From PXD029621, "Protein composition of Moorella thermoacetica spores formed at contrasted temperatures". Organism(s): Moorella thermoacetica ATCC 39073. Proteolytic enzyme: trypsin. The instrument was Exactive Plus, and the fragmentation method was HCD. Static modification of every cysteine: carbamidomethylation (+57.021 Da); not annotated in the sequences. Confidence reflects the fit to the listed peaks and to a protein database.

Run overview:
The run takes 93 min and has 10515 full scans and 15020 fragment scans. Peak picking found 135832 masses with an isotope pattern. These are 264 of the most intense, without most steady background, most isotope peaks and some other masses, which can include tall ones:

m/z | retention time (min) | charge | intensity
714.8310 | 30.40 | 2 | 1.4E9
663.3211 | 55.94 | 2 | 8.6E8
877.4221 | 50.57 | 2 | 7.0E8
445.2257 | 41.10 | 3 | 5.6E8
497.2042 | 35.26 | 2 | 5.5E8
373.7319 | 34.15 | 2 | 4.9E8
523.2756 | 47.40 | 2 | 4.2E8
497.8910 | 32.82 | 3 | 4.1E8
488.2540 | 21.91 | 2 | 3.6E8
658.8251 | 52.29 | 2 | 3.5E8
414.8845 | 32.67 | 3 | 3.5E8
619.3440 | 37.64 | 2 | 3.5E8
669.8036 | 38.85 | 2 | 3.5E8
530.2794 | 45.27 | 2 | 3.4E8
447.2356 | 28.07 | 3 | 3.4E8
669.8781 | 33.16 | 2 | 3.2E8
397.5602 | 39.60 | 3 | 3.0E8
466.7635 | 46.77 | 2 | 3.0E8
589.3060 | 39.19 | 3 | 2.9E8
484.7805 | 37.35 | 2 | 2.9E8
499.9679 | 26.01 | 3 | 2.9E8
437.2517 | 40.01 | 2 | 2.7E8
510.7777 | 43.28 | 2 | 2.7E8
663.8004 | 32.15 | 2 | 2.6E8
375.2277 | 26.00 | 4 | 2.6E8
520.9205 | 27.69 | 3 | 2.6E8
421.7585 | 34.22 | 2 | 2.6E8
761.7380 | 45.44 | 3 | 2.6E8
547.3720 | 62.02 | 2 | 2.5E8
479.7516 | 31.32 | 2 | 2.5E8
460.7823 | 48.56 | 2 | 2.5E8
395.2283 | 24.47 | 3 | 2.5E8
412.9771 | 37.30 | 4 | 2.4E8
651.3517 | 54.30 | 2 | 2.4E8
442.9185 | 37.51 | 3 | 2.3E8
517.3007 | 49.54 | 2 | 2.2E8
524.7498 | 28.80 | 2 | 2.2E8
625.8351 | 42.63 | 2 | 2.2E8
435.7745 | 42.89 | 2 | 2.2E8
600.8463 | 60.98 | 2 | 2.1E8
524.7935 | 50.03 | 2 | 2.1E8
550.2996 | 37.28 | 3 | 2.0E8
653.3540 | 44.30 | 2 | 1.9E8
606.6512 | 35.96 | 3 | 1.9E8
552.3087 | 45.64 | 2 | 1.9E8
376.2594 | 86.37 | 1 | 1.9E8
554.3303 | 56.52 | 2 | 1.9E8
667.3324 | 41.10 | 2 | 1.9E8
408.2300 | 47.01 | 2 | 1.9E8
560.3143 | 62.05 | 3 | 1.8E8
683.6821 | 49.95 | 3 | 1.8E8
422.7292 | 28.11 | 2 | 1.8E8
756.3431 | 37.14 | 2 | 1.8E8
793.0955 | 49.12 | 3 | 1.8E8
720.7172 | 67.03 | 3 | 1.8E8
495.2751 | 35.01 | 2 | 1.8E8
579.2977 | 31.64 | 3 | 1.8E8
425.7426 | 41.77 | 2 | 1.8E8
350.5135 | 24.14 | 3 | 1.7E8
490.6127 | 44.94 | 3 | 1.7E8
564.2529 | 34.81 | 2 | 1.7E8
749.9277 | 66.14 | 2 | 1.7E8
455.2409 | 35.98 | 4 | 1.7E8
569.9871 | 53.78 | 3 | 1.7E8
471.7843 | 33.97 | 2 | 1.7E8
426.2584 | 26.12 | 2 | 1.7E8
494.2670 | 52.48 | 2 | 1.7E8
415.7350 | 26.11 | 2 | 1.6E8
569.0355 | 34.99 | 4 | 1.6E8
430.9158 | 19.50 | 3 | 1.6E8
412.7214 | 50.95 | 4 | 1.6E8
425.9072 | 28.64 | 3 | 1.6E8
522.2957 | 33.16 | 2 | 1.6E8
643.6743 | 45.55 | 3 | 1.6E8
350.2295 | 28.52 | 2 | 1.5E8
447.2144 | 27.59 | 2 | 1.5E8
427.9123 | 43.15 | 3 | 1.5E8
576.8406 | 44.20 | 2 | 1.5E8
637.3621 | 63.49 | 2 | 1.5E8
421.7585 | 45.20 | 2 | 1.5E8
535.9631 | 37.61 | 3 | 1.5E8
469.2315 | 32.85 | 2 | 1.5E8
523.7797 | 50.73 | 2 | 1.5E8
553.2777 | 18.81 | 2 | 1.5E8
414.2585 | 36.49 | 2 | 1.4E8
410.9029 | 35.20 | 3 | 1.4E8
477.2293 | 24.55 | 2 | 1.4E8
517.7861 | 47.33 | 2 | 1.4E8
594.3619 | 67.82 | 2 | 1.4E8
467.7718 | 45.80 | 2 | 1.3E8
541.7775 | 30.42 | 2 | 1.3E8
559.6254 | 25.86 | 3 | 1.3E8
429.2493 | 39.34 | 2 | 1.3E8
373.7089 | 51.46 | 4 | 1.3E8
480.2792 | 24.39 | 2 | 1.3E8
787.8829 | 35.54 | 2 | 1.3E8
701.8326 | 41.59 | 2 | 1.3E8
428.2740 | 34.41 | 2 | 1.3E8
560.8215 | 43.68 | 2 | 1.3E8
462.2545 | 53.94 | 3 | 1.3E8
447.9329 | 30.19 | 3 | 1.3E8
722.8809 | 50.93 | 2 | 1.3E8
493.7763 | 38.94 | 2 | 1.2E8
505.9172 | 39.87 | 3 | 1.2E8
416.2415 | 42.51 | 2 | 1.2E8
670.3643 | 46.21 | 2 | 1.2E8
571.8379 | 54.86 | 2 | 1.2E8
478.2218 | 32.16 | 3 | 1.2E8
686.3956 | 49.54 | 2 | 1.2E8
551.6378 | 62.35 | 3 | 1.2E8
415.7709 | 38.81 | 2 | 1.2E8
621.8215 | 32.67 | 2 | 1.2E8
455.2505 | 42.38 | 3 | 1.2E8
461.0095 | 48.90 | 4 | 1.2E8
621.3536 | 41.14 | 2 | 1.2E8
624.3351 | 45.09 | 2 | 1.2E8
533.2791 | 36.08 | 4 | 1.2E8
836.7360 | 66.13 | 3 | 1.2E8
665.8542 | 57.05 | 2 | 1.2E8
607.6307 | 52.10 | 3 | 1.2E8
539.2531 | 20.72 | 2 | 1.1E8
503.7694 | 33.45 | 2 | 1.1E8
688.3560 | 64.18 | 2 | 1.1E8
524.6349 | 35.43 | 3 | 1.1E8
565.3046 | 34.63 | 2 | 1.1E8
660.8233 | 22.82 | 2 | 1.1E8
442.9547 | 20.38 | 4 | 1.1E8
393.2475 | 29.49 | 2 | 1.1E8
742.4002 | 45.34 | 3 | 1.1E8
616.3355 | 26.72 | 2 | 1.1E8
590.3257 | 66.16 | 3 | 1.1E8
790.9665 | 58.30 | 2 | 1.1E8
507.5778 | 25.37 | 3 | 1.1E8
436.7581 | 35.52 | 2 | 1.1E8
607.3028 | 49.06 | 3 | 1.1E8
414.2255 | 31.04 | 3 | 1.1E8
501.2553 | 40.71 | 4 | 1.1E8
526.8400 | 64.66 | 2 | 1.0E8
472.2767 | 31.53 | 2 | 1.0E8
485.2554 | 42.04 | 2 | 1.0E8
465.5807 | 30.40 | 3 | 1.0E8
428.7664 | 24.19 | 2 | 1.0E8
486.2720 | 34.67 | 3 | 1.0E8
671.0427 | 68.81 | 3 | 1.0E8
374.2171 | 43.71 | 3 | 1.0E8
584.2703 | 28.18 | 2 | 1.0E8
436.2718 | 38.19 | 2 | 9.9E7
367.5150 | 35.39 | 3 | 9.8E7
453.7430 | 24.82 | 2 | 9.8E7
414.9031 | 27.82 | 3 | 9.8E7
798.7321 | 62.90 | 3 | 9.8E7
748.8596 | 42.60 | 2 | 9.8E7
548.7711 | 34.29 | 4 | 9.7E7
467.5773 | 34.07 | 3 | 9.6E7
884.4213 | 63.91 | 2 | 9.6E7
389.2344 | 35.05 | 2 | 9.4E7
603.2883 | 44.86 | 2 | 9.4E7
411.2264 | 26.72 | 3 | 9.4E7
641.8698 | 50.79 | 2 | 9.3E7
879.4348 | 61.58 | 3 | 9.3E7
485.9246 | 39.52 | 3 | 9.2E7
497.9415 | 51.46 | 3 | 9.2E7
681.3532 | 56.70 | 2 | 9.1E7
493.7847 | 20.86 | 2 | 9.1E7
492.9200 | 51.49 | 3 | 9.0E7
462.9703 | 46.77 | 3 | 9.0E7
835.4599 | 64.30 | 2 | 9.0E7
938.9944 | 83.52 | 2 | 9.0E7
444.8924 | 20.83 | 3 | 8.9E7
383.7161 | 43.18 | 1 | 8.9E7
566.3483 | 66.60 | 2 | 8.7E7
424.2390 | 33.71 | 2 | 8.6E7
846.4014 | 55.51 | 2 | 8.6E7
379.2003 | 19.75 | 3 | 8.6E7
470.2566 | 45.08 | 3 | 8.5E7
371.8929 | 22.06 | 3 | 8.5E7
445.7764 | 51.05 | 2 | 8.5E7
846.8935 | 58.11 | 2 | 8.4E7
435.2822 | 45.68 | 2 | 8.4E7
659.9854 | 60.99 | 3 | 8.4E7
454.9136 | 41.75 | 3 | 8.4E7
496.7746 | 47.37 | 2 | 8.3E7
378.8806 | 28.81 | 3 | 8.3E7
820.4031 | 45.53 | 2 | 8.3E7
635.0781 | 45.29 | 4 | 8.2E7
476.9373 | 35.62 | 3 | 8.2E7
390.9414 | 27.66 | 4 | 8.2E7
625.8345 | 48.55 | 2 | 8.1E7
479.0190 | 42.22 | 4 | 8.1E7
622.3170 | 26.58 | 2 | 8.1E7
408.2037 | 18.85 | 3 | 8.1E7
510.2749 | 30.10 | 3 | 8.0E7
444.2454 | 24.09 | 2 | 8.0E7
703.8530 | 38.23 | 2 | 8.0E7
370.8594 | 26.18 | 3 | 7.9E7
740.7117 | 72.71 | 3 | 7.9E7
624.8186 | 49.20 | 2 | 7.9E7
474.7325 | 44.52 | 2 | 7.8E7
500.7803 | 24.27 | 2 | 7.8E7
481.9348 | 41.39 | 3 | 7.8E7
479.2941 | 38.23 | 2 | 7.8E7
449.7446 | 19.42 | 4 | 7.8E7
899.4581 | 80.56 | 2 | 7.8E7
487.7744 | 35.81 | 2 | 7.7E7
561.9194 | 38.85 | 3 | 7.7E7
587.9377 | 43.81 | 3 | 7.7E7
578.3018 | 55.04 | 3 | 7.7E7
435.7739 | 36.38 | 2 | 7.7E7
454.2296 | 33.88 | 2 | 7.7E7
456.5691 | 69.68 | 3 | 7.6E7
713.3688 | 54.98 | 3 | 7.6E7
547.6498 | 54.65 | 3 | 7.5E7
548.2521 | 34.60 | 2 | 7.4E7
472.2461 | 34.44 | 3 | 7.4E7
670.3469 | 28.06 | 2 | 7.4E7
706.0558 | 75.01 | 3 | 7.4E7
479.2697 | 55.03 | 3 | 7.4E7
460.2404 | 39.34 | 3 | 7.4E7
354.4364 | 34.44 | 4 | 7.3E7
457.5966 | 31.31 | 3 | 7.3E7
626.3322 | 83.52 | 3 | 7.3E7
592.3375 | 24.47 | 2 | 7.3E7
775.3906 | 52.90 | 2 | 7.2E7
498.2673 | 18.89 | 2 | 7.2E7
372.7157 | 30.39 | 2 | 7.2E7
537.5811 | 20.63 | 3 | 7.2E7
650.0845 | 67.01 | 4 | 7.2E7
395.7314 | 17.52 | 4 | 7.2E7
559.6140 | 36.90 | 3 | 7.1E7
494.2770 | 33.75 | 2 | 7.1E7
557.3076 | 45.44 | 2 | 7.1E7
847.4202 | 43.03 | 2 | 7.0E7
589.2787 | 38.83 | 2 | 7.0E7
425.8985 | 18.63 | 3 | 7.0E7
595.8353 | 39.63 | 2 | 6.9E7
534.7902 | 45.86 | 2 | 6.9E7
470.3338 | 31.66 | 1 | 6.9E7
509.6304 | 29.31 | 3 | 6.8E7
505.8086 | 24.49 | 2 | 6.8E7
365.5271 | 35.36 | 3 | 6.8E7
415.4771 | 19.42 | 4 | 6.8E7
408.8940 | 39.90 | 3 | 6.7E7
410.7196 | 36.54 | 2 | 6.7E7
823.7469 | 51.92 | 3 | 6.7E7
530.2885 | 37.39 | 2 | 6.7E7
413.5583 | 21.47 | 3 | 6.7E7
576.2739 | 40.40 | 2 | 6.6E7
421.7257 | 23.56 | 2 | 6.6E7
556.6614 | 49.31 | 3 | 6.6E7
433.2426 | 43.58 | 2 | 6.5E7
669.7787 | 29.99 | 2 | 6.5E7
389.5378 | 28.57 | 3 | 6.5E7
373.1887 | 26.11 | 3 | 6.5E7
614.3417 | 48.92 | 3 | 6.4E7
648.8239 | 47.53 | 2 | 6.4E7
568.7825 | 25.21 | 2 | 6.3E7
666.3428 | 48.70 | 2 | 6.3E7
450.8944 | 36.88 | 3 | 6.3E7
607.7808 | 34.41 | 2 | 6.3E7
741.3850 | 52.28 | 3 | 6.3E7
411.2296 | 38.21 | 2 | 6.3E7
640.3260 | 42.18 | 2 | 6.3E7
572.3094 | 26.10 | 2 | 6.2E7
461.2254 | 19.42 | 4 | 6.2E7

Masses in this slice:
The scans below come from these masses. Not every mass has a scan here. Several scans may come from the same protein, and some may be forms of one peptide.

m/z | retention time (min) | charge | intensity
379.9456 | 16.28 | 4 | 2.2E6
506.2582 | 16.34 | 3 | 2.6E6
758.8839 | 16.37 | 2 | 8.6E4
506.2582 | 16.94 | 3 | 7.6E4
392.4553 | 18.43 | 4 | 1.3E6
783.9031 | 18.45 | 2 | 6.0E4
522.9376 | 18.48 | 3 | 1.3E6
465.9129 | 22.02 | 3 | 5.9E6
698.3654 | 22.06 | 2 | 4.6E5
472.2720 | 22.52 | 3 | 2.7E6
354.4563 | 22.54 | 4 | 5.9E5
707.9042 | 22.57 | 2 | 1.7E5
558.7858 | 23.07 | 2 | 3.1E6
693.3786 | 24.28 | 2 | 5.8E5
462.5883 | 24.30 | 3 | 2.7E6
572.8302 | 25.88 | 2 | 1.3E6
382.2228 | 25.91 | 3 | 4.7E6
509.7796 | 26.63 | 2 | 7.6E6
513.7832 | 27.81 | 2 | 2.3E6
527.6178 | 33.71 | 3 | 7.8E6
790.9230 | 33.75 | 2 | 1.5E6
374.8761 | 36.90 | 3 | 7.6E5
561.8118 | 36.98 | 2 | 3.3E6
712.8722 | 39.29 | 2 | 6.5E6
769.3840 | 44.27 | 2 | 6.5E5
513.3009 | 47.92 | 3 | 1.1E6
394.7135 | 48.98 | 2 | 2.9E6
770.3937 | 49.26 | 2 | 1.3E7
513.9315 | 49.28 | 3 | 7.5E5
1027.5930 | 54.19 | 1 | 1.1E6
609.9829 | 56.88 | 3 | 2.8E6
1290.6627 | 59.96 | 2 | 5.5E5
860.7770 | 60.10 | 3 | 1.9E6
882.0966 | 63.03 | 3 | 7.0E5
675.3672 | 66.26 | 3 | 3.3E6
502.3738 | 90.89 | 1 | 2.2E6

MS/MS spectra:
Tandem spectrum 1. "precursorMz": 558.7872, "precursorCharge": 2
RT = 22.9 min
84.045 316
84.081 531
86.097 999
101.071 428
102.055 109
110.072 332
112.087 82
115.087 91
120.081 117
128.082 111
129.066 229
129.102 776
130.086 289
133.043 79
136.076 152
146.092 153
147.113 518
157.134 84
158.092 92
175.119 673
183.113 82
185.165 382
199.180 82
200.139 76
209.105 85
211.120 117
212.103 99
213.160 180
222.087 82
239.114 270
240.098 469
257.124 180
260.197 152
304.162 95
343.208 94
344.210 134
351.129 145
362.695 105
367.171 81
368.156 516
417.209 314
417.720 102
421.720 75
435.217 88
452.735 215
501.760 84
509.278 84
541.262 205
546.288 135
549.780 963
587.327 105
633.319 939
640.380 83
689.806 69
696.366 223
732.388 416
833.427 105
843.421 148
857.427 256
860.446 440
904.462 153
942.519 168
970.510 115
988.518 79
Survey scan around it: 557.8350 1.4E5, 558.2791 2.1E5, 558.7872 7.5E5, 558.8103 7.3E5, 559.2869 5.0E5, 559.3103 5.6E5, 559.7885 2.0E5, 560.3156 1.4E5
Annotated peaks: 86.097 = immonium L/I, 549.780 = parent-H2O 2+, 633.319 = y5, 175.119 = y1, 368.156 = b3-NH3, 240.098 = b2-NH3, 860.446 = y7, 101.071 = a1, 732.388 = y6, 84.045 = immonium E-H2O, 239.114 = b2-H2O, 257.124 = b2, 843.421 = y7-NH3, 546.288 = y4, 102.055 = immonium E, 304.162 = y2, 158.092 = y1-NH3, 112.087 = immonium R-NH3, 367.171 = b3-H2O, 421.720 = y7-H2O 2+
Proposed peptide: QQQVSELER (confidence 99%)

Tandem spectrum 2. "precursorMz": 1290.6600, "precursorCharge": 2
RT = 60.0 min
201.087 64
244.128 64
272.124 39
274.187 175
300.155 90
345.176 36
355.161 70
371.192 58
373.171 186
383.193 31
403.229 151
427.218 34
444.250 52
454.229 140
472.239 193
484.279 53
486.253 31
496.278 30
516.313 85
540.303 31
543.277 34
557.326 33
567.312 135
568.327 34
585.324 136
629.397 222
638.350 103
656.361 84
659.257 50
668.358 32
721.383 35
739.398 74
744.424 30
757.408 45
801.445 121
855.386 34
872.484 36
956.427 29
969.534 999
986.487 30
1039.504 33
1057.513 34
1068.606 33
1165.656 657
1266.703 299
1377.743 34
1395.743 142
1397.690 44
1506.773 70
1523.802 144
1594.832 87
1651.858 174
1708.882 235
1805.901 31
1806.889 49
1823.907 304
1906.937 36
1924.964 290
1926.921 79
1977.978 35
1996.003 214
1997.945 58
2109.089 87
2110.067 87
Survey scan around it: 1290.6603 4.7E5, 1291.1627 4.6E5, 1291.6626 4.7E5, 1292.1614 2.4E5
Annotated peaks: 969.534 = y9, 1165.656 = y11, 1823.907 = y18, 1266.703 = y12, 1924.964 = y19, 1708.882 = y17, 629.397 = y5, 1996.003 = y20, 472.239 = b5, 373.171 = b4, 274.187 = y2, 1651.858 = y16, 403.229 = y3, 1523.802 = y14, 1395.743 = y13, 454.229 = b5-H2O, 585.324 = b6, 567.312 = b6-H2O, 801.445 = y7, 638.350 = b7-H2O, 300.155 = internal-AEV, 1594.832 = y15, 2109.089 = y21, 516.313 = y4, 656.361 = b7, 739.398 = b8-H2O, 355.161 = b4-H2O, 1506.773 = y14-NH3, 244.128 = b3, 201.087 = internal-AE, 371.192 = internal-AAEV, 1806.889 = y18-NH3, 757.408 = b8, 272.124 = internal-AAE, 345.176 = a4, 872.484 = y8, 1906.937 = y19-H2O, 1977.978 = y20-H2O, 1377.743 = y13-H2O, 1057.513 = b12, 427.218 = internal-ETPV, 557.326 = a6, 1039.504 = b12-H2O, 1068.606 = y10, 1805.901 = y18-H2O, 744.424 = y6
Proposed peptide: TAAEVLATDGGAQETPVPAGDIIEVR (confidence 99%)

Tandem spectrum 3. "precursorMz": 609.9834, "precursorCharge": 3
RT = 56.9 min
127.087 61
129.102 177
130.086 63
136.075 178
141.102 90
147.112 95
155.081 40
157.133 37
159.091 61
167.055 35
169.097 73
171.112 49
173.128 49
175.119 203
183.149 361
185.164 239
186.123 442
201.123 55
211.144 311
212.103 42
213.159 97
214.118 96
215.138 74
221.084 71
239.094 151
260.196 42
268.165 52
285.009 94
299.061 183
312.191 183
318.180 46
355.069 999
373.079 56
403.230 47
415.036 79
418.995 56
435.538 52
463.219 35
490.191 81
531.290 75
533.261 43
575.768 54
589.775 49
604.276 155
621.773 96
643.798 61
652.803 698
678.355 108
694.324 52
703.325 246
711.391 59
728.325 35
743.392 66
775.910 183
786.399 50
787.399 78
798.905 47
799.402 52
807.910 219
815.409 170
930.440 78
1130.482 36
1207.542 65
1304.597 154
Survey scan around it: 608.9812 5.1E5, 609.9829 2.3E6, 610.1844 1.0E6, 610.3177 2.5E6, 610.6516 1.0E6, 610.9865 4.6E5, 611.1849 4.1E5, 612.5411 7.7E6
Annotated peaks: 186.123 = a2, 807.910 = y13 2+, 775.910 = y13-CH4SO 2+, 129.102 = y1-H2O, 214.118 = b2, 147.112 = y1, 743.392 = y12 2+, 130.086 = y1-NH3, 711.391 = y12-CH4SO 2+, 799.402 = y13-NH3 2+, 798.905 = y13-H2O 2+, 260.196 = y2, 728.325 = b12 2+
Proposed peptide: NVEEEIRHETAM[Oxidation]LIK (confidence 90%)

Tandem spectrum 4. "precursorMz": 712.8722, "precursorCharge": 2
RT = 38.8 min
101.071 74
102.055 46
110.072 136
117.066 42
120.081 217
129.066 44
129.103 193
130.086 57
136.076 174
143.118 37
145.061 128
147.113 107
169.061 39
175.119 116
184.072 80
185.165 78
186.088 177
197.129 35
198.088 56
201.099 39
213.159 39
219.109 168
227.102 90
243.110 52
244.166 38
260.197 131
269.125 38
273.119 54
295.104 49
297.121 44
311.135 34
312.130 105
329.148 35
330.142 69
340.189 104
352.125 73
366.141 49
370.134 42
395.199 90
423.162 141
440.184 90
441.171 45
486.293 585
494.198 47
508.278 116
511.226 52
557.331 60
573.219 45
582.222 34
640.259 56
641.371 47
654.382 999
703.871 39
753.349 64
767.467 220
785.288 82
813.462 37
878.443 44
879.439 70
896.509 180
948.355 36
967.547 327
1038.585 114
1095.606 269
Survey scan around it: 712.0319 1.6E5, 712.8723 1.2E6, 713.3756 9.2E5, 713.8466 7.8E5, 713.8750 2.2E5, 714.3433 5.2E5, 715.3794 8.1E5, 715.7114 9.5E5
Annotated peaks: 654.382 = y6, 486.293 = y4, 967.547 = y9, 1095.606 = y11, 767.467 = y7, 129.103 = y1-H2O, 896.509 = y8, 186.088 = internal-GQ, 260.197 = y2, 145.061 = b2, 508.278 = internal-PAPEI, 1038.585 = y10, 147.113 = y1, 312.130 = b4-H2O, 340.189 = internal-EIP, 440.184 = b6-H2O, 227.102 = internal-PE, 184.072 = b3-H2O, 101.071 = immonium Q, 330.142 = b4, 753.349 = b9-H2O, 557.331 = y5, 130.086 = y1-NH3, 273.119 = internal-SGQ, 511.226 = b7-H2O, 243.110 = internal-GQG, 102.055 = immonium E, 441.171 = b6-NH3, 129.066 = internal-GA, 370.134 = b5-NH3, 117.066 = a2, 703.871 = parent-H2O 2+, 329.148 = internal-GAAE
Proposed peptide: GSGQGAAEIPAPEIK (confidence 99%)

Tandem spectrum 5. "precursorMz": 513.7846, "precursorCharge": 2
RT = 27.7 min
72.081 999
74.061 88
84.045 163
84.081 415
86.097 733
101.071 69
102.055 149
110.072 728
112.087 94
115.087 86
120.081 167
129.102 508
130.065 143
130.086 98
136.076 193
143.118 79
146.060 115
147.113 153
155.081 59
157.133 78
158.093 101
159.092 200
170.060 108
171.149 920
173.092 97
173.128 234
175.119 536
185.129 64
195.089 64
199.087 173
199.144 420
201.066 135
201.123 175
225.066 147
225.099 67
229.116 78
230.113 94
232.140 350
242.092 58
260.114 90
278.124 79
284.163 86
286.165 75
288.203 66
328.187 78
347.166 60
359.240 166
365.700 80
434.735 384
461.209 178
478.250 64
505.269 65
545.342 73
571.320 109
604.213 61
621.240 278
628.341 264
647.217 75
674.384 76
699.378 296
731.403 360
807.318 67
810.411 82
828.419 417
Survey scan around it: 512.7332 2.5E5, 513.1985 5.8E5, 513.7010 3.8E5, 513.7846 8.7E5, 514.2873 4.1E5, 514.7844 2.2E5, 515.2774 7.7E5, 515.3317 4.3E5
Annotated peaks: 72.081 = immonium V, 171.149 = a2, 86.097 = immonium L/I, 175.119 = y1, 199.144 = b2, 828.419 = y8, 699.378 = y7, 628.341 = y6, 201.123 = internal-VE-CO, 359.240 = y3, 84.045 = immonium E-H2O, 102.055 = immonium E, 571.320 = y5, 158.093 = y1-NH3, 112.087 = immonium R-NH3, 810.411 = y8-H2O, 229.116 = internal-VE, 157.133 = internal-AI-CO, 328.187 = b3, 286.165 = y5 2+, 288.203 = y2, 505.269 = parent-NH3 2+, 185.129 = internal-AI, 155.081 = internal-GP
Proposed peptide: VVEAGPDAIR (confidence 99%)

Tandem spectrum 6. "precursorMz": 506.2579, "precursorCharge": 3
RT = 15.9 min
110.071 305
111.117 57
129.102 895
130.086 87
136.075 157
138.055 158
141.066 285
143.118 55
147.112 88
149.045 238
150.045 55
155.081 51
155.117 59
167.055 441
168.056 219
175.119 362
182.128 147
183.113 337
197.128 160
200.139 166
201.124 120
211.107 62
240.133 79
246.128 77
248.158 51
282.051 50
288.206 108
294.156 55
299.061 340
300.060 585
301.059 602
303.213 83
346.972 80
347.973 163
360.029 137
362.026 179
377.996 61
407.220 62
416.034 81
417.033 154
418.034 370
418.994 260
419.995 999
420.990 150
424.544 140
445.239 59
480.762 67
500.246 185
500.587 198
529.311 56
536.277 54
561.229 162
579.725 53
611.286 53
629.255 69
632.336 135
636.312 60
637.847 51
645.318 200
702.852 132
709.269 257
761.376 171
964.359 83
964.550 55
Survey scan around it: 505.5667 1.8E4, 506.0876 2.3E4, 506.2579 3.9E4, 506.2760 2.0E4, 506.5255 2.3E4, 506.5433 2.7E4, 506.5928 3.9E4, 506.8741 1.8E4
Annotated peaks: 175.119 = y1, 645.318 = y11 2+, 500.587 = parent-NH3 3+, 761.376 = y6, 200.139 = a2, 632.336 = y5, 303.213 = y2, 480.762 = y8 2+, 211.107 = b2-NH3, 636.312 = y11-H2O 2+, 445.239 = y7 2+, 536.277 = y9-H2O 2+
Proposed peptide: QVEAEAKEEAEKR (confidence 99%)

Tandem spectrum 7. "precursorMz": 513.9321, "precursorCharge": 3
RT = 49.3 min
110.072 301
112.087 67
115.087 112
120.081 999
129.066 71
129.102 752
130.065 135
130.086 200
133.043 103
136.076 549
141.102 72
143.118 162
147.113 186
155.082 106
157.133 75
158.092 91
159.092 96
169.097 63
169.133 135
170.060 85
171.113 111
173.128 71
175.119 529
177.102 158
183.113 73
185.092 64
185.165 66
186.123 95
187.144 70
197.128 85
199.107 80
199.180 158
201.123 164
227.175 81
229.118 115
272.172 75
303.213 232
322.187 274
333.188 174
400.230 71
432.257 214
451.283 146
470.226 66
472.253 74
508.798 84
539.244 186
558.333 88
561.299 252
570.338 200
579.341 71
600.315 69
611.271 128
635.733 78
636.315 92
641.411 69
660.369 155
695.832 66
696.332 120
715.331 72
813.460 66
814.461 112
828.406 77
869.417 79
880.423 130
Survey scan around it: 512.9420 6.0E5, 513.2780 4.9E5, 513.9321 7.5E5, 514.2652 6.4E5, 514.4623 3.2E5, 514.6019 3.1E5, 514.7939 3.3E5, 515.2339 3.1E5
Annotated peaks: 120.081 = immonium F, 175.119 = y1, 561.299 = y5, 432.257 = y4, 539.244 = b6, 333.188 = y3, 660.369 = y6, 880.423 = b9, 158.092 = y1-NH3, 141.102 = a2, 112.087 = immonium R-NH3, 169.097 = b2
Proposed peptide: APSPDAPPFVEVGTR (confidence 99%)

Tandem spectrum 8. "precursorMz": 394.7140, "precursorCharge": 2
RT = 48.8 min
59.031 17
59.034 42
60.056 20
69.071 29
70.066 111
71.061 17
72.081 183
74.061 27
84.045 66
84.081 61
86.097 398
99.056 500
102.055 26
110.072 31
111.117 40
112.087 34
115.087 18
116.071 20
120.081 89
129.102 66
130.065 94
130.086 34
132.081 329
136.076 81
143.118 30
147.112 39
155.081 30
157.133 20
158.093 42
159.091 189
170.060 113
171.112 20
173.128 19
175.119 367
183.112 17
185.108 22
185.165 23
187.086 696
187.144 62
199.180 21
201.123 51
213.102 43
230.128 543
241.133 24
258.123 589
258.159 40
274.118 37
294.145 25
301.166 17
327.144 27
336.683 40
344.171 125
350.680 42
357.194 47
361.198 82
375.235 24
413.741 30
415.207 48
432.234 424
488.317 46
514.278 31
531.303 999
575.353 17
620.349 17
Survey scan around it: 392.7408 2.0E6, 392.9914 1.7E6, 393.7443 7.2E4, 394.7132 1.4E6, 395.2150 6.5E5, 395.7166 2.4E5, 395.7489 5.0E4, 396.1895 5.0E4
Annotated peaks: none made
Proposed peptide: no confident match

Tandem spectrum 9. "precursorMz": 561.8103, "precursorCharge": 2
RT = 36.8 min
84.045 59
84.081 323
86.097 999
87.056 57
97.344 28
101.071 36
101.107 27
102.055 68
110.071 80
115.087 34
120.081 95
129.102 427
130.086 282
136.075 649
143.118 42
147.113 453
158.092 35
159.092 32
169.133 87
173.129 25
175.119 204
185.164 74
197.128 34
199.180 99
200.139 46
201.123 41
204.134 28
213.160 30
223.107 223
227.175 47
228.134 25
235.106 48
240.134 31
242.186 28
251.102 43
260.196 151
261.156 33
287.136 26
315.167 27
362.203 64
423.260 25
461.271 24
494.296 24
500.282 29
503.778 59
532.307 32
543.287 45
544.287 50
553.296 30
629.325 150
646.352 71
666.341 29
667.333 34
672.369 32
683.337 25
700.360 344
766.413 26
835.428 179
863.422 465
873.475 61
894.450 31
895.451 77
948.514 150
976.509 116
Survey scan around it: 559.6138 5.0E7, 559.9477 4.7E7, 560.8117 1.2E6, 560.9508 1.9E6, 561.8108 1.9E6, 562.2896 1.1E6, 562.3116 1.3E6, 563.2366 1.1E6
Annotated peaks: 86.097 = immonium L/I, 136.075 = immonium Y, 863.422 = b7, 147.113 = y1, 129.102 = y1-H2O, 700.360 = b6, 84.081 = immonium K-NH3, 130.086 = y1-NH3, 835.428 = a7, 260.196 = y2, 629.325 = b5, 948.514 = a8, 976.509 = b8, 102.055 = immonium E, 84.045 = immonium E-H2O, 235.106 = internal-AY, 672.369 = a6, 553.296 = parent-NH3 2+, 500.282 = b4, 242.186 = y2-H2O, 101.107 = immonium K, 315.167 = b5 2+, 683.337 = b6-NH3, 423.260 = y3, 494.296 = y4
Proposed peptide: RETLEAYIK (confidence 99%)

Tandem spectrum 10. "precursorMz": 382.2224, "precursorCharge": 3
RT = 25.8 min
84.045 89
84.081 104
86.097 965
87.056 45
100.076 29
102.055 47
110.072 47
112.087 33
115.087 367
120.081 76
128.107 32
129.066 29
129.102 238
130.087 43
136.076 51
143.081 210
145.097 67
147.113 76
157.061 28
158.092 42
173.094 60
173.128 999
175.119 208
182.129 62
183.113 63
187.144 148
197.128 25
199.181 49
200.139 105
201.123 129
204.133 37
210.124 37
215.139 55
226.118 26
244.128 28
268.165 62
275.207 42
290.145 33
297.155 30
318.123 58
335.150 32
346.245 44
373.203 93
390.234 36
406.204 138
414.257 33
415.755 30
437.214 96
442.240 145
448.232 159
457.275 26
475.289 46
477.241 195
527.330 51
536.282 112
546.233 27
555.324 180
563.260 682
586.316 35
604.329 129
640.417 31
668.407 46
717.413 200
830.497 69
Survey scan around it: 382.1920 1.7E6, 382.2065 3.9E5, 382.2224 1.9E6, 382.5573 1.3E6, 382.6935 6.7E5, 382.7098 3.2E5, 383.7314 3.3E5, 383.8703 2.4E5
Annotated peaks: 86.097 = immonium L/I, 115.087 = a2, 129.102 = y1-H2O, 143.081 = b2, 717.413 = y6, 604.329 = y5, 84.081 = immonium K-NH3, 84.045 = immonium E-H2O, 147.113 = y1, 830.497 = y7, 102.055 = immonium E, 475.289 = y4, 346.245 = y3, 130.087 = y1-NH3, 275.207 = y2, 586.316 = y5-H2O, 297.155 = b4-H2O, 415.755 = y7 2+, 244.128 = internal-AAT, 226.118 = internal-AAT-H2O, 457.275 = y4-H2O
Proposed peptide: AAATIIEEAKK (confidence 98%)

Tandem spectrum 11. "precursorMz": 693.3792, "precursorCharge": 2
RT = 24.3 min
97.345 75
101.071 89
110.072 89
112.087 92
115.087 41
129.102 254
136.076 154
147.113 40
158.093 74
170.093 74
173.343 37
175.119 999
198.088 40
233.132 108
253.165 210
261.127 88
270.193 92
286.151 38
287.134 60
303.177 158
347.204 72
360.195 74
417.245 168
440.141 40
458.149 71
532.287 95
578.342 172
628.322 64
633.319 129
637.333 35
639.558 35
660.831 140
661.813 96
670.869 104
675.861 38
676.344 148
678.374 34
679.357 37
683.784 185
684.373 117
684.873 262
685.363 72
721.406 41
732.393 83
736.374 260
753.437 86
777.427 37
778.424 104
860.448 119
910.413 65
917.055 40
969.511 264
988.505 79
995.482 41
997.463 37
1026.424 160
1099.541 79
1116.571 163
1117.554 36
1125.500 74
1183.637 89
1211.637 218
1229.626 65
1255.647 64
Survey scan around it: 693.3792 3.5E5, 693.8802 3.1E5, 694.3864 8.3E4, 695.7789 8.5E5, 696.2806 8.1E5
Against scan 1, this peptide measures about 269.18 Da heavier. Recurring here: that scan's y1, y5, y6 and y7.
Annotated peaks: 175.119 = y1, 969.511 = b8, 1211.637 = b10, 253.165 = b2-NH3, 417.245 = y3, 1116.571 = y9, 633.319 = y5, 860.448 = y7, 684.373 = parent-H2O 2+, 270.193 = b2, 112.087 = immonium R-NH3, 1183.637 = a10, 101.071 = immonium Q, 753.437 = b6, 732.393 = y6, 988.505 = y8, 1099.541 = y9-NH3, 158.093 = y1-NH3, 1255.647 = y10-NH3, 628.322 = y10-NH3 2+, 287.134 = y2-NH3, 286.151 = y2-H2O
Proposed peptide: IRQQQVSELER (confidence 99%)

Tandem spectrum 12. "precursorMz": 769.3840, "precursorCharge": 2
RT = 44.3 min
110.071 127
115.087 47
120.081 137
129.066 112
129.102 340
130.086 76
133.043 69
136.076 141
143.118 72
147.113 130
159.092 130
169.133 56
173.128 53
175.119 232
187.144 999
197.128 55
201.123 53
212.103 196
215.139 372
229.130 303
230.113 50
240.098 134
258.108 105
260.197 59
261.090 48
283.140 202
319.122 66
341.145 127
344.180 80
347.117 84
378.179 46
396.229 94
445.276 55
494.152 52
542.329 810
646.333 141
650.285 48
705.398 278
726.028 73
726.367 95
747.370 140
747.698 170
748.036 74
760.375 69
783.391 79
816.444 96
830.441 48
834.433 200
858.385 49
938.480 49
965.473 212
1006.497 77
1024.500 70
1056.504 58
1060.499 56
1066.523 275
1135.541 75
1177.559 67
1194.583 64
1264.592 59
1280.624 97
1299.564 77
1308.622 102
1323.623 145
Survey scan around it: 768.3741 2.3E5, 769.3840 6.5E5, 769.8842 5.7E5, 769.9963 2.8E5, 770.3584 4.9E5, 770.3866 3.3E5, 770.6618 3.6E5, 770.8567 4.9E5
Annotated peaks: 187.144 = a2, 542.329 = y5, 215.139 = b2, 129.102 = y1-H2O, 705.398 = y6, 1066.523 = y9, 965.473 = y8, 283.140 = internal-PGQ, 834.433 = y7, 212.103 = internal-QT-H2O, 1323.623 = y11, 136.076 = immonium Y, 240.098 = internal-EQ-H2O, 147.113 = y1, 258.108 = internal-EQ, 344.180 = b3, 130.086 = y1-NH3, 760.375 = parent-H2O 2+, 1177.559 = y10-NH3, 1194.583 = y10, 260.197 = y2, 197.128 = b2-H2O, 445.276 = y4, 230.113 = internal-QT, 261.090 = internal-ME
Proposed peptide: TIEQTMEYPGQIK (confidence 99%)

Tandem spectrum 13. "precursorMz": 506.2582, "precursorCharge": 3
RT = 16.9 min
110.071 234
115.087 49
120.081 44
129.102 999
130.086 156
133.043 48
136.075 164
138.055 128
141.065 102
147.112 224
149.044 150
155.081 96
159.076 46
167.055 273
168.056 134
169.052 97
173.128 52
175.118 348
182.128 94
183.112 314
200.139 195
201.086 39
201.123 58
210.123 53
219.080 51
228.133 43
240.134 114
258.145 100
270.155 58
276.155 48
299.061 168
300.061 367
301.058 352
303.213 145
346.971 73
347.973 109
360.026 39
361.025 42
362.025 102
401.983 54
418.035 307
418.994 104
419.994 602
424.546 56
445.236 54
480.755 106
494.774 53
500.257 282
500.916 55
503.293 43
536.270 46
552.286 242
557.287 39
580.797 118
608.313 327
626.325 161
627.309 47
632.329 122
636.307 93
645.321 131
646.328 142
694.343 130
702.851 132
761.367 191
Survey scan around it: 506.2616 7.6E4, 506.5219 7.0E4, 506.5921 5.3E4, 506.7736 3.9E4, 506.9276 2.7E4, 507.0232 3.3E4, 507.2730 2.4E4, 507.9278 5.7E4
The same precursor as scan 6. Shared peaks include scan 6's y1, y2, y5, y6, y7 2+, y8 2+ and y11 2+.
Annotated peaks: 175.118 = y1, 500.257 = parent-H2O 3+, 200.139 = a2, 761.367 = y6, 303.213 = y2, 645.321 = y11 2+, 632.329 = y5, 580.797 = y10 2+, 480.755 = y8 2+, 636.307 = y11-H2O 2+, 445.236 = y7 2+, 210.123 = b2-H2O, 536.270 = y9-H2O 2+, 228.133 = b2, 503.293 = y4
Proposed peptide: QVEAEAKEEAEKR (confidence 99%)

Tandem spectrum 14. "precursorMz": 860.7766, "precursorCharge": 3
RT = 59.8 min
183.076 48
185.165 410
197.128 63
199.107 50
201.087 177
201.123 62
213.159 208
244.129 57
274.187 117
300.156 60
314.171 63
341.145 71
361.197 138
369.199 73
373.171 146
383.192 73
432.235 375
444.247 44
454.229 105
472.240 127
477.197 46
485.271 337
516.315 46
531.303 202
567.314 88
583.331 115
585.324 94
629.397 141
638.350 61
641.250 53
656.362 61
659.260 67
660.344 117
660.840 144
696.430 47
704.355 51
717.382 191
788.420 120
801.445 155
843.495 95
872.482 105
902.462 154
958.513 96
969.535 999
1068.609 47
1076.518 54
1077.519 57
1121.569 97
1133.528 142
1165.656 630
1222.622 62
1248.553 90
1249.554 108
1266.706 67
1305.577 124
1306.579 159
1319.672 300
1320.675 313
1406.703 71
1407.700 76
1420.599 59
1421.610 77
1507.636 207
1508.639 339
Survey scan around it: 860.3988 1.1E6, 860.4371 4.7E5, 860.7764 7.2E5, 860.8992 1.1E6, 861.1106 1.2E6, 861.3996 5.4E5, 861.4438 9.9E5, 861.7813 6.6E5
Same neutral mass as scan 2, at another charge and at about the same time. The peaks in common include scan 2's y4, y5, y7, y8, y9, y10, y11 and y12.
Annotated peaks: 969.535 = y9, 1165.656 = y11, 485.271 = y9 2+, 801.445 = y7, 373.171 = b4, 629.397 = y5, 472.240 = b5, 274.187 = y2, 583.331 = y11 2+, 454.229 = b5-H2O, 872.482 = y8, 585.324 = b6, 567.314 = b6-H2O, 341.145 = internal-PAGD, 1266.706 = y12, 638.350 = b7-H2O, 656.362 = b7, 300.156 = internal-AEV, 244.129 = b3, 1068.609 = y10, 516.315 = y4, 444.247 = a5
Proposed peptide: TAAEVLATDGGAQETPVPAGDIIEVR (confidence 99%)

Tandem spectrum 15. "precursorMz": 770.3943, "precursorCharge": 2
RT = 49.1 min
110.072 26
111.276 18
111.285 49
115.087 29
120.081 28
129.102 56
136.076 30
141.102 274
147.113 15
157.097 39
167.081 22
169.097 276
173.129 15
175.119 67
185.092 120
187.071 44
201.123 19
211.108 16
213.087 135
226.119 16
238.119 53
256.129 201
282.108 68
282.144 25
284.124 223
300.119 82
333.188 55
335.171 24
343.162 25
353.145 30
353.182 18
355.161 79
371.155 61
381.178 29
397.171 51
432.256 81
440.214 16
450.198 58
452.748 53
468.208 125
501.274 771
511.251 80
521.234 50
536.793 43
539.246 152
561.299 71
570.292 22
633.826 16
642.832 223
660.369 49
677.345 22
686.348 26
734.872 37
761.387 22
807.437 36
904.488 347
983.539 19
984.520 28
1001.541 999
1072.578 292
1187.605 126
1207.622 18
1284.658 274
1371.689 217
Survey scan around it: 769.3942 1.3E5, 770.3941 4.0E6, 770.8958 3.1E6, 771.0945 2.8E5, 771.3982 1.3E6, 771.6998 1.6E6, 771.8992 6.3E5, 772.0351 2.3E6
The same neutral mass as scan 7, at another charge and at about the same time. Recurring here: that scan's b2, b6, y1, y3, y4, y5 and y6.
Annotated peaks: 1001.541 = y9, 501.274 = y9 2+, 904.488 = y8, 1072.578 = y10, 169.097 = b2, 1284.658 = y12, 141.102 = a2, 642.832 = y12 2+, 284.124 = internal-PDA, 1371.689 = y13, 256.129 = b3, 539.246 = b6, 213.087 = internal-PD, 1187.605 = y11, 468.208 = b5, 185.092 = internal-PS, 300.119 = internal-SPD, 432.256 = y4, 511.251 = a6, 561.299 = y5, 282.108 = internal-SPD-H2O, 175.119 = y1, 371.155 = internal-SPDA, 450.198 = b5-H2O, 129.102 = internal-VG-CO, 333.188 = y3, 238.119 = b3-H2O, 452.748 = y8 2+, 397.171 = internal-PSPD, 521.234 = b6-H2O, 660.369 = y6, 187.071 = internal-DA, 536.793 = y10 2+, 157.097 = internal-VG, 734.872 = y14 2+, 807.437 = y7, 381.178 = internal-PDAP, 984.520 = y9-NH3, 120.081 = immonium F, 686.348 = y13 2+, 282.144 = internal-PSP, 335.171 = b4-H2O, 167.081 = internal-PS-H2O, 570.292 = internal-PPFVE, 761.387 = parent-H2O 2+, 677.345 = y13-H2O 2+, 983.539 = y9-H2O, 353.182 = b4, 633.826 = y12-H2O 2+, 440.214 = a5
Proposed peptide: APSPDAPPFVEVGTR (confidence 99%)

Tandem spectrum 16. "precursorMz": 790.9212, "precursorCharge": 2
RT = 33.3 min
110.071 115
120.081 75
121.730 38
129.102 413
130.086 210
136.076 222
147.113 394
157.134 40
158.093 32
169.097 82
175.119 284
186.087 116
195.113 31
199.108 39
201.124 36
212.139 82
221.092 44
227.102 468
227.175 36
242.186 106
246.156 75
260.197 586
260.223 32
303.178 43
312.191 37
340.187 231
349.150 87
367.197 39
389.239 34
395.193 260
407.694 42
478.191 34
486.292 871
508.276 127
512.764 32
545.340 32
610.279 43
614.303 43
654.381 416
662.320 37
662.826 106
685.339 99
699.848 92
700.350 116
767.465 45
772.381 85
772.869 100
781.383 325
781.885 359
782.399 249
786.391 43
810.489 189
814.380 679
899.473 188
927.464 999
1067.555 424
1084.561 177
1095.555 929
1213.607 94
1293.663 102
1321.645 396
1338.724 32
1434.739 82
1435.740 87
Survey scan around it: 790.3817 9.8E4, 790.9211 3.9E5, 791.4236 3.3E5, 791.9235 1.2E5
Relative to scan 4, the neutral mass is about 156.10 Da heavier. The peaks in common include scan 4's y1, y2, y4, y6 and y7.
Annotated peaks: 927.464 = b10, 1095.555 = b12, 486.292 = y4, 814.380 = b9, 260.197 = y2, 227.102 = internal-PE, 1067.555 = a12, 654.381 = y6, 129.102 = y1-H2O, 1321.645 = b14, 147.113 = y1, 395.193 = internal-PAPE, 340.187 = internal-EIP, 130.086 = y1-NH3, 899.473 = a10, 508.276 = internal-PAPEI, 186.087 = internal-GQ, 242.186 = y2-H2O, 685.339 = b8, 1435.740 = b15 isotope, 1434.739 = b15, 169.097 = internal-PA, 767.465 = y7, 614.303 = b7, 407.694 = b9 2+, 199.108 = internal-PE-CO, 389.239 = y3, 512.764 = b11 2+, 158.093 = internal-GQ-CO
Proposed peptide: RGSGQGAAEIPAPEIK (confidence 99%)

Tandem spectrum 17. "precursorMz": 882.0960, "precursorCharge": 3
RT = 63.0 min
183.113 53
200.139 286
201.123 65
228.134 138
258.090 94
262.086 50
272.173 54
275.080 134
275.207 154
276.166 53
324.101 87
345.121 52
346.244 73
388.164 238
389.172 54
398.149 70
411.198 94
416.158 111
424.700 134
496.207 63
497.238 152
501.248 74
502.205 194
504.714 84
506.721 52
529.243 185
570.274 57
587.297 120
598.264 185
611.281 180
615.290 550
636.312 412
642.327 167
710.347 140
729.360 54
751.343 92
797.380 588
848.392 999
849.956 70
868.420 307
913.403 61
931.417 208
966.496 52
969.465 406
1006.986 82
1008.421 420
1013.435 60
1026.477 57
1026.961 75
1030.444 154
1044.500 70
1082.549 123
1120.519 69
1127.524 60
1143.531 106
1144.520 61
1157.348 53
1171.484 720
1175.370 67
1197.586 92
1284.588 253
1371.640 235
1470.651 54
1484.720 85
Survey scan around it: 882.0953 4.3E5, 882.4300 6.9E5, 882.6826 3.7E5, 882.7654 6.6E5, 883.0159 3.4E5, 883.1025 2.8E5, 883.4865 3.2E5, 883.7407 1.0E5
Annotated peaks: none made
Proposed peptide: unidentified
Part of the spectrum fits: EACTECYTCWIYCPDSCITR (3+), giving 276.166 = y2, 636.312 = y5, 751.343 = y6, 848.392 = y7, 1008.421 = y8, 1171.484 = y9, 1470.651 = y11

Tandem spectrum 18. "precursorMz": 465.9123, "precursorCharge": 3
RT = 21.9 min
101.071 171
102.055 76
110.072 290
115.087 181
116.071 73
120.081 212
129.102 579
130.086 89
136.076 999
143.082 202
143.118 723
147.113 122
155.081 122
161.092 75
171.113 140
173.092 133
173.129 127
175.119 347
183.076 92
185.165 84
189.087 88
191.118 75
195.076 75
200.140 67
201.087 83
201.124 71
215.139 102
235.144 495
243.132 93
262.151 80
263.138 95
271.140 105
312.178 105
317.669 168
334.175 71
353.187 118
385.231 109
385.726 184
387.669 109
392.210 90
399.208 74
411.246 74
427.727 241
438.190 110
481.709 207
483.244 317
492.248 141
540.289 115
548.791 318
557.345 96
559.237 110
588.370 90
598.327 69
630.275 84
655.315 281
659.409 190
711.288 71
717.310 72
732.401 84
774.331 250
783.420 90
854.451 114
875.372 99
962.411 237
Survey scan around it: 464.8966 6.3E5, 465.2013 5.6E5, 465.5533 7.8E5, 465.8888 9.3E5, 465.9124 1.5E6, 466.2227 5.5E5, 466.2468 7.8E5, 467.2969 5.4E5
Annotated peaks: 175.119 = y1, 548.791 = y9 2+, 483.244 = y8-H2O 2+, 110.072 = immonium H, 655.315 = y5, 427.727 = y7 2+, 492.248 = y8 2+, 173.092 = a2, 540.289 = y4, 854.451 = y7, 312.178 = y2, 183.076 = b2-H2O, 392.210 = y6 2+, 201.087 = b2, 102.055 = a1, 411.246 = y3, 598.327 = y10 2+
Proposed peptide: EAVLEAKDEVHR (confidence 99%)

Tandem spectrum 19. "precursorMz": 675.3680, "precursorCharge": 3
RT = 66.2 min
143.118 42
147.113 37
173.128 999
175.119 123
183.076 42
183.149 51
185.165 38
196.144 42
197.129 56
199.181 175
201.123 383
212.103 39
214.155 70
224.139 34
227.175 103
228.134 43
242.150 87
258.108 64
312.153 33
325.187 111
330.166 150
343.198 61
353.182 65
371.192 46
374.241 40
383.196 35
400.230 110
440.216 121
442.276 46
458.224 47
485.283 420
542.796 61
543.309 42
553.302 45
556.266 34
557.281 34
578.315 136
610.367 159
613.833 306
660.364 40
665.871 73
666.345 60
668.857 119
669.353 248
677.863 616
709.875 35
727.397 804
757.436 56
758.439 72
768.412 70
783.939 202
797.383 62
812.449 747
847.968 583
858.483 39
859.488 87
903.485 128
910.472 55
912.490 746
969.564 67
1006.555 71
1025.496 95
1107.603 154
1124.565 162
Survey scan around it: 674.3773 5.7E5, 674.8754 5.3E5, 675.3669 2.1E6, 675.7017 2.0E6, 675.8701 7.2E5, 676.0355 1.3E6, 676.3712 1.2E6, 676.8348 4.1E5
Annotated peaks: 173.128 = a2, 727.397 = y15 2+, 812.449 = y17 2+, 912.490 = y19 2+, 677.863 = y14 2+, 847.968 = y18 2+, 485.283 = y10 2+, 201.123 = b2, 613.833 = y13 2+, 783.939 = y16 2+, 330.166 = b3, 578.315 = y12 2+, 903.485 = y19-H2O 2+, 175.119 = y1, 440.216 = b5-H2O, 668.857 = y14-H2O 2+, 400.230 = y4, 242.150 = internal-AGL, 768.412 = y8-NH3, 969.564 = y10, 258.108 = internal-EAG, 343.198 = internal-AISA, 542.796 = y11 2+, 458.224 = b5, 371.192 = internal-IEAG, 553.302 = b6-H2O, 228.134 = internal-VQ, 383.196 = b4-H2O, 312.153 = b3-H2O
Proposed peptide: SIEAGLVQAADAISAARPGAR (confidence 99%)
Probably mixed in: LIVDLMYEGGIK (2+), giving 147.113 = y1, 227.175 = b2, 374.241 = y4, 666.345 = y6, 797.383 = y7, 910.472 = y8, 1025.496 = y9, 1124.565 = y10

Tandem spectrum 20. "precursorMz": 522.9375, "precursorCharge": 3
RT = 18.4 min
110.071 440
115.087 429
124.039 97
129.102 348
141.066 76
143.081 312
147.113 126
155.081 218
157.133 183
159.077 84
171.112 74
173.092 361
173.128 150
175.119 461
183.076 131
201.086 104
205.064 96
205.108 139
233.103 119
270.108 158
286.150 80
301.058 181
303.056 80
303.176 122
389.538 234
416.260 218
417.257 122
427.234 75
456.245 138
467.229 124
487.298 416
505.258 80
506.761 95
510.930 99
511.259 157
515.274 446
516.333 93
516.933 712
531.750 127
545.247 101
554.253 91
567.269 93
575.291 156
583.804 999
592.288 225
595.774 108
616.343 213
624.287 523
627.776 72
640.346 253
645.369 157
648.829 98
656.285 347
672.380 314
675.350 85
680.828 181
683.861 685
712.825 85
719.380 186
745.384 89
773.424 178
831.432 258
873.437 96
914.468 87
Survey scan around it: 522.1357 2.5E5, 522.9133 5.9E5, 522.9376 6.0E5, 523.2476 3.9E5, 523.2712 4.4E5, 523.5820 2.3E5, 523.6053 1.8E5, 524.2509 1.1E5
Annotated peaks: 583.804 = y9 2+, 516.933 = parent-H2O 3+, 683.861 = y11 2+, 175.119 = y1, 515.274 = y8 2+, 110.071 = immonium H, 487.298 = y4, 173.092 = a2, 640.346 = y10 2+, 416.260 = y3, 616.343 = y5, 719.380 = y12 2+, 270.108 = b3-H2O, 575.291 = y9-NH3 2+, 456.245 = y11 3+, 183.076 = b2-H2O, 531.750 = b9-H2O 2+, 467.229 = b8-H2O 2+, 303.176 = y2, 201.086 = b2, 873.437 = y7, 506.761 = y8-NH3 2+, 567.269 = b10-H2O 2+, 745.384 = y6, 675.350 = y11-NH3 2+, 159.077 = internal-AS, 286.150 = y2-NH3, 141.066 = internal-AS-H2O, 427.234 = y10 3+
Proposed peptide: EASLHRQEEAIQR (confidence 99%)

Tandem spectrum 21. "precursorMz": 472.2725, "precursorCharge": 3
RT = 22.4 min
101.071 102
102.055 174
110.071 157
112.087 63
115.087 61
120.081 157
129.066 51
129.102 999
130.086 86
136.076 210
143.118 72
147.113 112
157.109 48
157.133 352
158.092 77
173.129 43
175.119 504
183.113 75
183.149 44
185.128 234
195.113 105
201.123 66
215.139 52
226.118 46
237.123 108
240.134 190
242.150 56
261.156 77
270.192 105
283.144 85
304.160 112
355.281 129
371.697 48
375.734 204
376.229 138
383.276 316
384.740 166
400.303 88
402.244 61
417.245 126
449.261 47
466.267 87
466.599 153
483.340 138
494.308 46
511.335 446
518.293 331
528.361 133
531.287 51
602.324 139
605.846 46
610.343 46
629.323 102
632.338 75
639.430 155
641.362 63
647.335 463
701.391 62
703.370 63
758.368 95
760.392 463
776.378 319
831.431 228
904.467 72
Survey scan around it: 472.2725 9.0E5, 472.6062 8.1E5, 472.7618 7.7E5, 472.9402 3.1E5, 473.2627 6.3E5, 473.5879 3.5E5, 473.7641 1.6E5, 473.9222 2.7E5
Annotated peaks: 175.119 = y1, 647.335 = y5, 511.335 = b4, 518.293 = y4, 776.378 = y6, 383.276 = b3, 375.734 = b6-H2O 2+, 102.055 = immonium E, 384.740 = b6 2+, 639.430 = b5, 466.599 = parent-NH3 3+, 483.340 = a4, 376.229 = b6-NH3 2+, 355.281 = a3, 417.245 = y3, 304.160 = y2, 270.192 = b2, 629.323 = y5-H2O, 101.071 = immonium Q, 758.368 = y6-H2O, 466.267 = parent-H2O 3+, 158.092 = y1-NH3, 904.467 = y7, 112.087 = immonium R-NH3, 242.150 = internal-LQ, 215.139 = internal-TL, 157.109 = y1-H2O, 449.261 = b7 2+, 494.308 = b4-NH3
Proposed peptide: RLLQKEETLER (confidence 99%)

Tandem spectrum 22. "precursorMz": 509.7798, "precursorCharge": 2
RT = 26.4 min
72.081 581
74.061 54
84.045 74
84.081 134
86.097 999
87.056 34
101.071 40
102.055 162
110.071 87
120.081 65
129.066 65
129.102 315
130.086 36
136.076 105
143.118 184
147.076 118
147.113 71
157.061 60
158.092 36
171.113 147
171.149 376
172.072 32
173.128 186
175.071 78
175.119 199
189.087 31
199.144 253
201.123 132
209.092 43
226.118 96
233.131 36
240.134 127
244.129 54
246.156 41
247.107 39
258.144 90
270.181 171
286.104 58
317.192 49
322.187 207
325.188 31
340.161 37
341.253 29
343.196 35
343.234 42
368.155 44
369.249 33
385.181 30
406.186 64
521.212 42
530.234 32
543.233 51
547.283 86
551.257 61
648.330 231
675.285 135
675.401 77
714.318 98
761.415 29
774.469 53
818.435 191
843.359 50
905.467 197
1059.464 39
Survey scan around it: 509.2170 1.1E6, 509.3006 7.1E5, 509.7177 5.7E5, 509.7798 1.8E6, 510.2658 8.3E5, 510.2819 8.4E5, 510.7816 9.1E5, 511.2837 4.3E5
Annotated peaks: 86.097 = immonium L/I, 648.330 = y6, 175.119 = y1, 905.467 = y9, 818.435 = y8, 173.128 = a2, 102.055 = immonium E, 201.123 = b2, 240.134 = b3-H2O, 258.144 = b3, 547.283 = y5, 84.045 = immonium E-H2O, 74.061 = immonium T, 317.192 = y3, 246.156 = y2, 158.092 = y1-NH3, 761.415 = y7
Proposed peptide: ISGLTTEAAR (confidence 99%)

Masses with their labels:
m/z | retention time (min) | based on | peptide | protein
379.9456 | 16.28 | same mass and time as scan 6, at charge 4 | QVEAEAKEEAEKR | rny
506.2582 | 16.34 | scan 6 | QVEAEAKEEAEKR | rny
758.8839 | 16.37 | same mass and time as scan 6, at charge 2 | QVEAEAKEEAEKR | rny
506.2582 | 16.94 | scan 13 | QVEAEAKEEAEKR | rny
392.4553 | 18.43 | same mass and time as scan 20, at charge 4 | EASLHRQEEAIQR | rny
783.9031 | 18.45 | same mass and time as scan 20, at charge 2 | EASLHRQEEAIQR | rny
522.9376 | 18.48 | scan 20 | EASLHRQEEAIQR | rny
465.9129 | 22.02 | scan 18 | EAVLEAKDEVHR | rny
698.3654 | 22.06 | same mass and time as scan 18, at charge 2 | EAVLEAKDEVHR | rny
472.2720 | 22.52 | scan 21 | RLLQKEETLER | rny
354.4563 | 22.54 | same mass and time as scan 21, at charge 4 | RLLQKEETLER | rny
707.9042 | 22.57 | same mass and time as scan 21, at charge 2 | RLLQKEETLER | rny
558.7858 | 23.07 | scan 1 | QQQVSELER | rny
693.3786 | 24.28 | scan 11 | IRQQQVSELER | rny
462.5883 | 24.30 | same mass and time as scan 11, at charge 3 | IRQQQVSELER | rny
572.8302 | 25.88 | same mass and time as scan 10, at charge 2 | AAATIIEEAKK | rny
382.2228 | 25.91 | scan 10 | AAATIIEEAKK | rny
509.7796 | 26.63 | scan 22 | ISGLTTEAAR | rny
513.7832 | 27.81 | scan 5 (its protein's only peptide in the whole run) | VVEAGPDAIR | DUF2889 domain-containing protein (Q2RFV7) (rests on one peptide)
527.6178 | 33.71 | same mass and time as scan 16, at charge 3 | RGSGQGAAEIPAPEIK | Acetyl-CoA carboxylase, biotin carboxyl carrier protein (Q2RIA5)
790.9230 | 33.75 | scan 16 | RGSGQGAAEIPAPEIK | Acetyl-CoA carboxylase, biotin carboxyl carrier protein (Q2RIA5)
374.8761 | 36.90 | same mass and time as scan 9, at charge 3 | RETLEAYIK | rny
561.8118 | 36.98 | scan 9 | RETLEAYIK | rny
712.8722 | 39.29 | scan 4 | GSGQGAAEIPAPEIK | Acetyl-CoA carboxylase, biotin carboxyl carrier protein (Q2RIA5)
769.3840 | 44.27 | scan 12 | TIEQTMEYPGQIK | rny
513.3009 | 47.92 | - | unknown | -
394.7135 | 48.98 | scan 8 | unknown | -
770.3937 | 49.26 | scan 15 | APSPDAPPFVEVGTR | Acetyl-CoA carboxylase, biotin carboxyl carrier protein (Q2RIA5)
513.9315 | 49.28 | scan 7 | APSPDAPPFVEVGTR | Acetyl-CoA carboxylase, biotin carboxyl carrier protein (Q2RIA5)
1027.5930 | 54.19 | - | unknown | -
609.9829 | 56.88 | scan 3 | NVEEEIRHETAM[Oxidation]LIK | rny
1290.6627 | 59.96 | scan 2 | TAAEVLATDGGAQETPVPAGDIIEVR | Acetyl-CoA carboxylase, biotin carboxyl carrier protein (Q2RIA5)
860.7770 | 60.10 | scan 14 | TAAEVLATDGGAQETPVPAGDIIEVR | Acetyl-CoA carboxylase, biotin carboxyl carrier protein (Q2RIA5)
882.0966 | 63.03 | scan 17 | unknown | -
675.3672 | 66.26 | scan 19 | SIEAGLVQAADAISAARPGAR | rny
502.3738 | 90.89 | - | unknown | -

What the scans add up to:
- Scans 1, 3, 6, 9, 10, 11, 12, 13, 18, 19, 20, 21 and 22: 12 peptides of Ribonuclease Y (rny, Q2RJJ4). These scans cover residues 30-40, 48-59, 81-91, 100-112, 120-140, 146-173, 398-427 and 478-490 of its 504 residues.
- Scans 2, 4, 7, 14, 15 and 16: 4 peptides of Acetyl-CoA carboxylase, biotin carboxyl carrier protein (Moth_1525, Q2RIA5). These scans cover residues 528-569 and 579-593 of its 643 residues.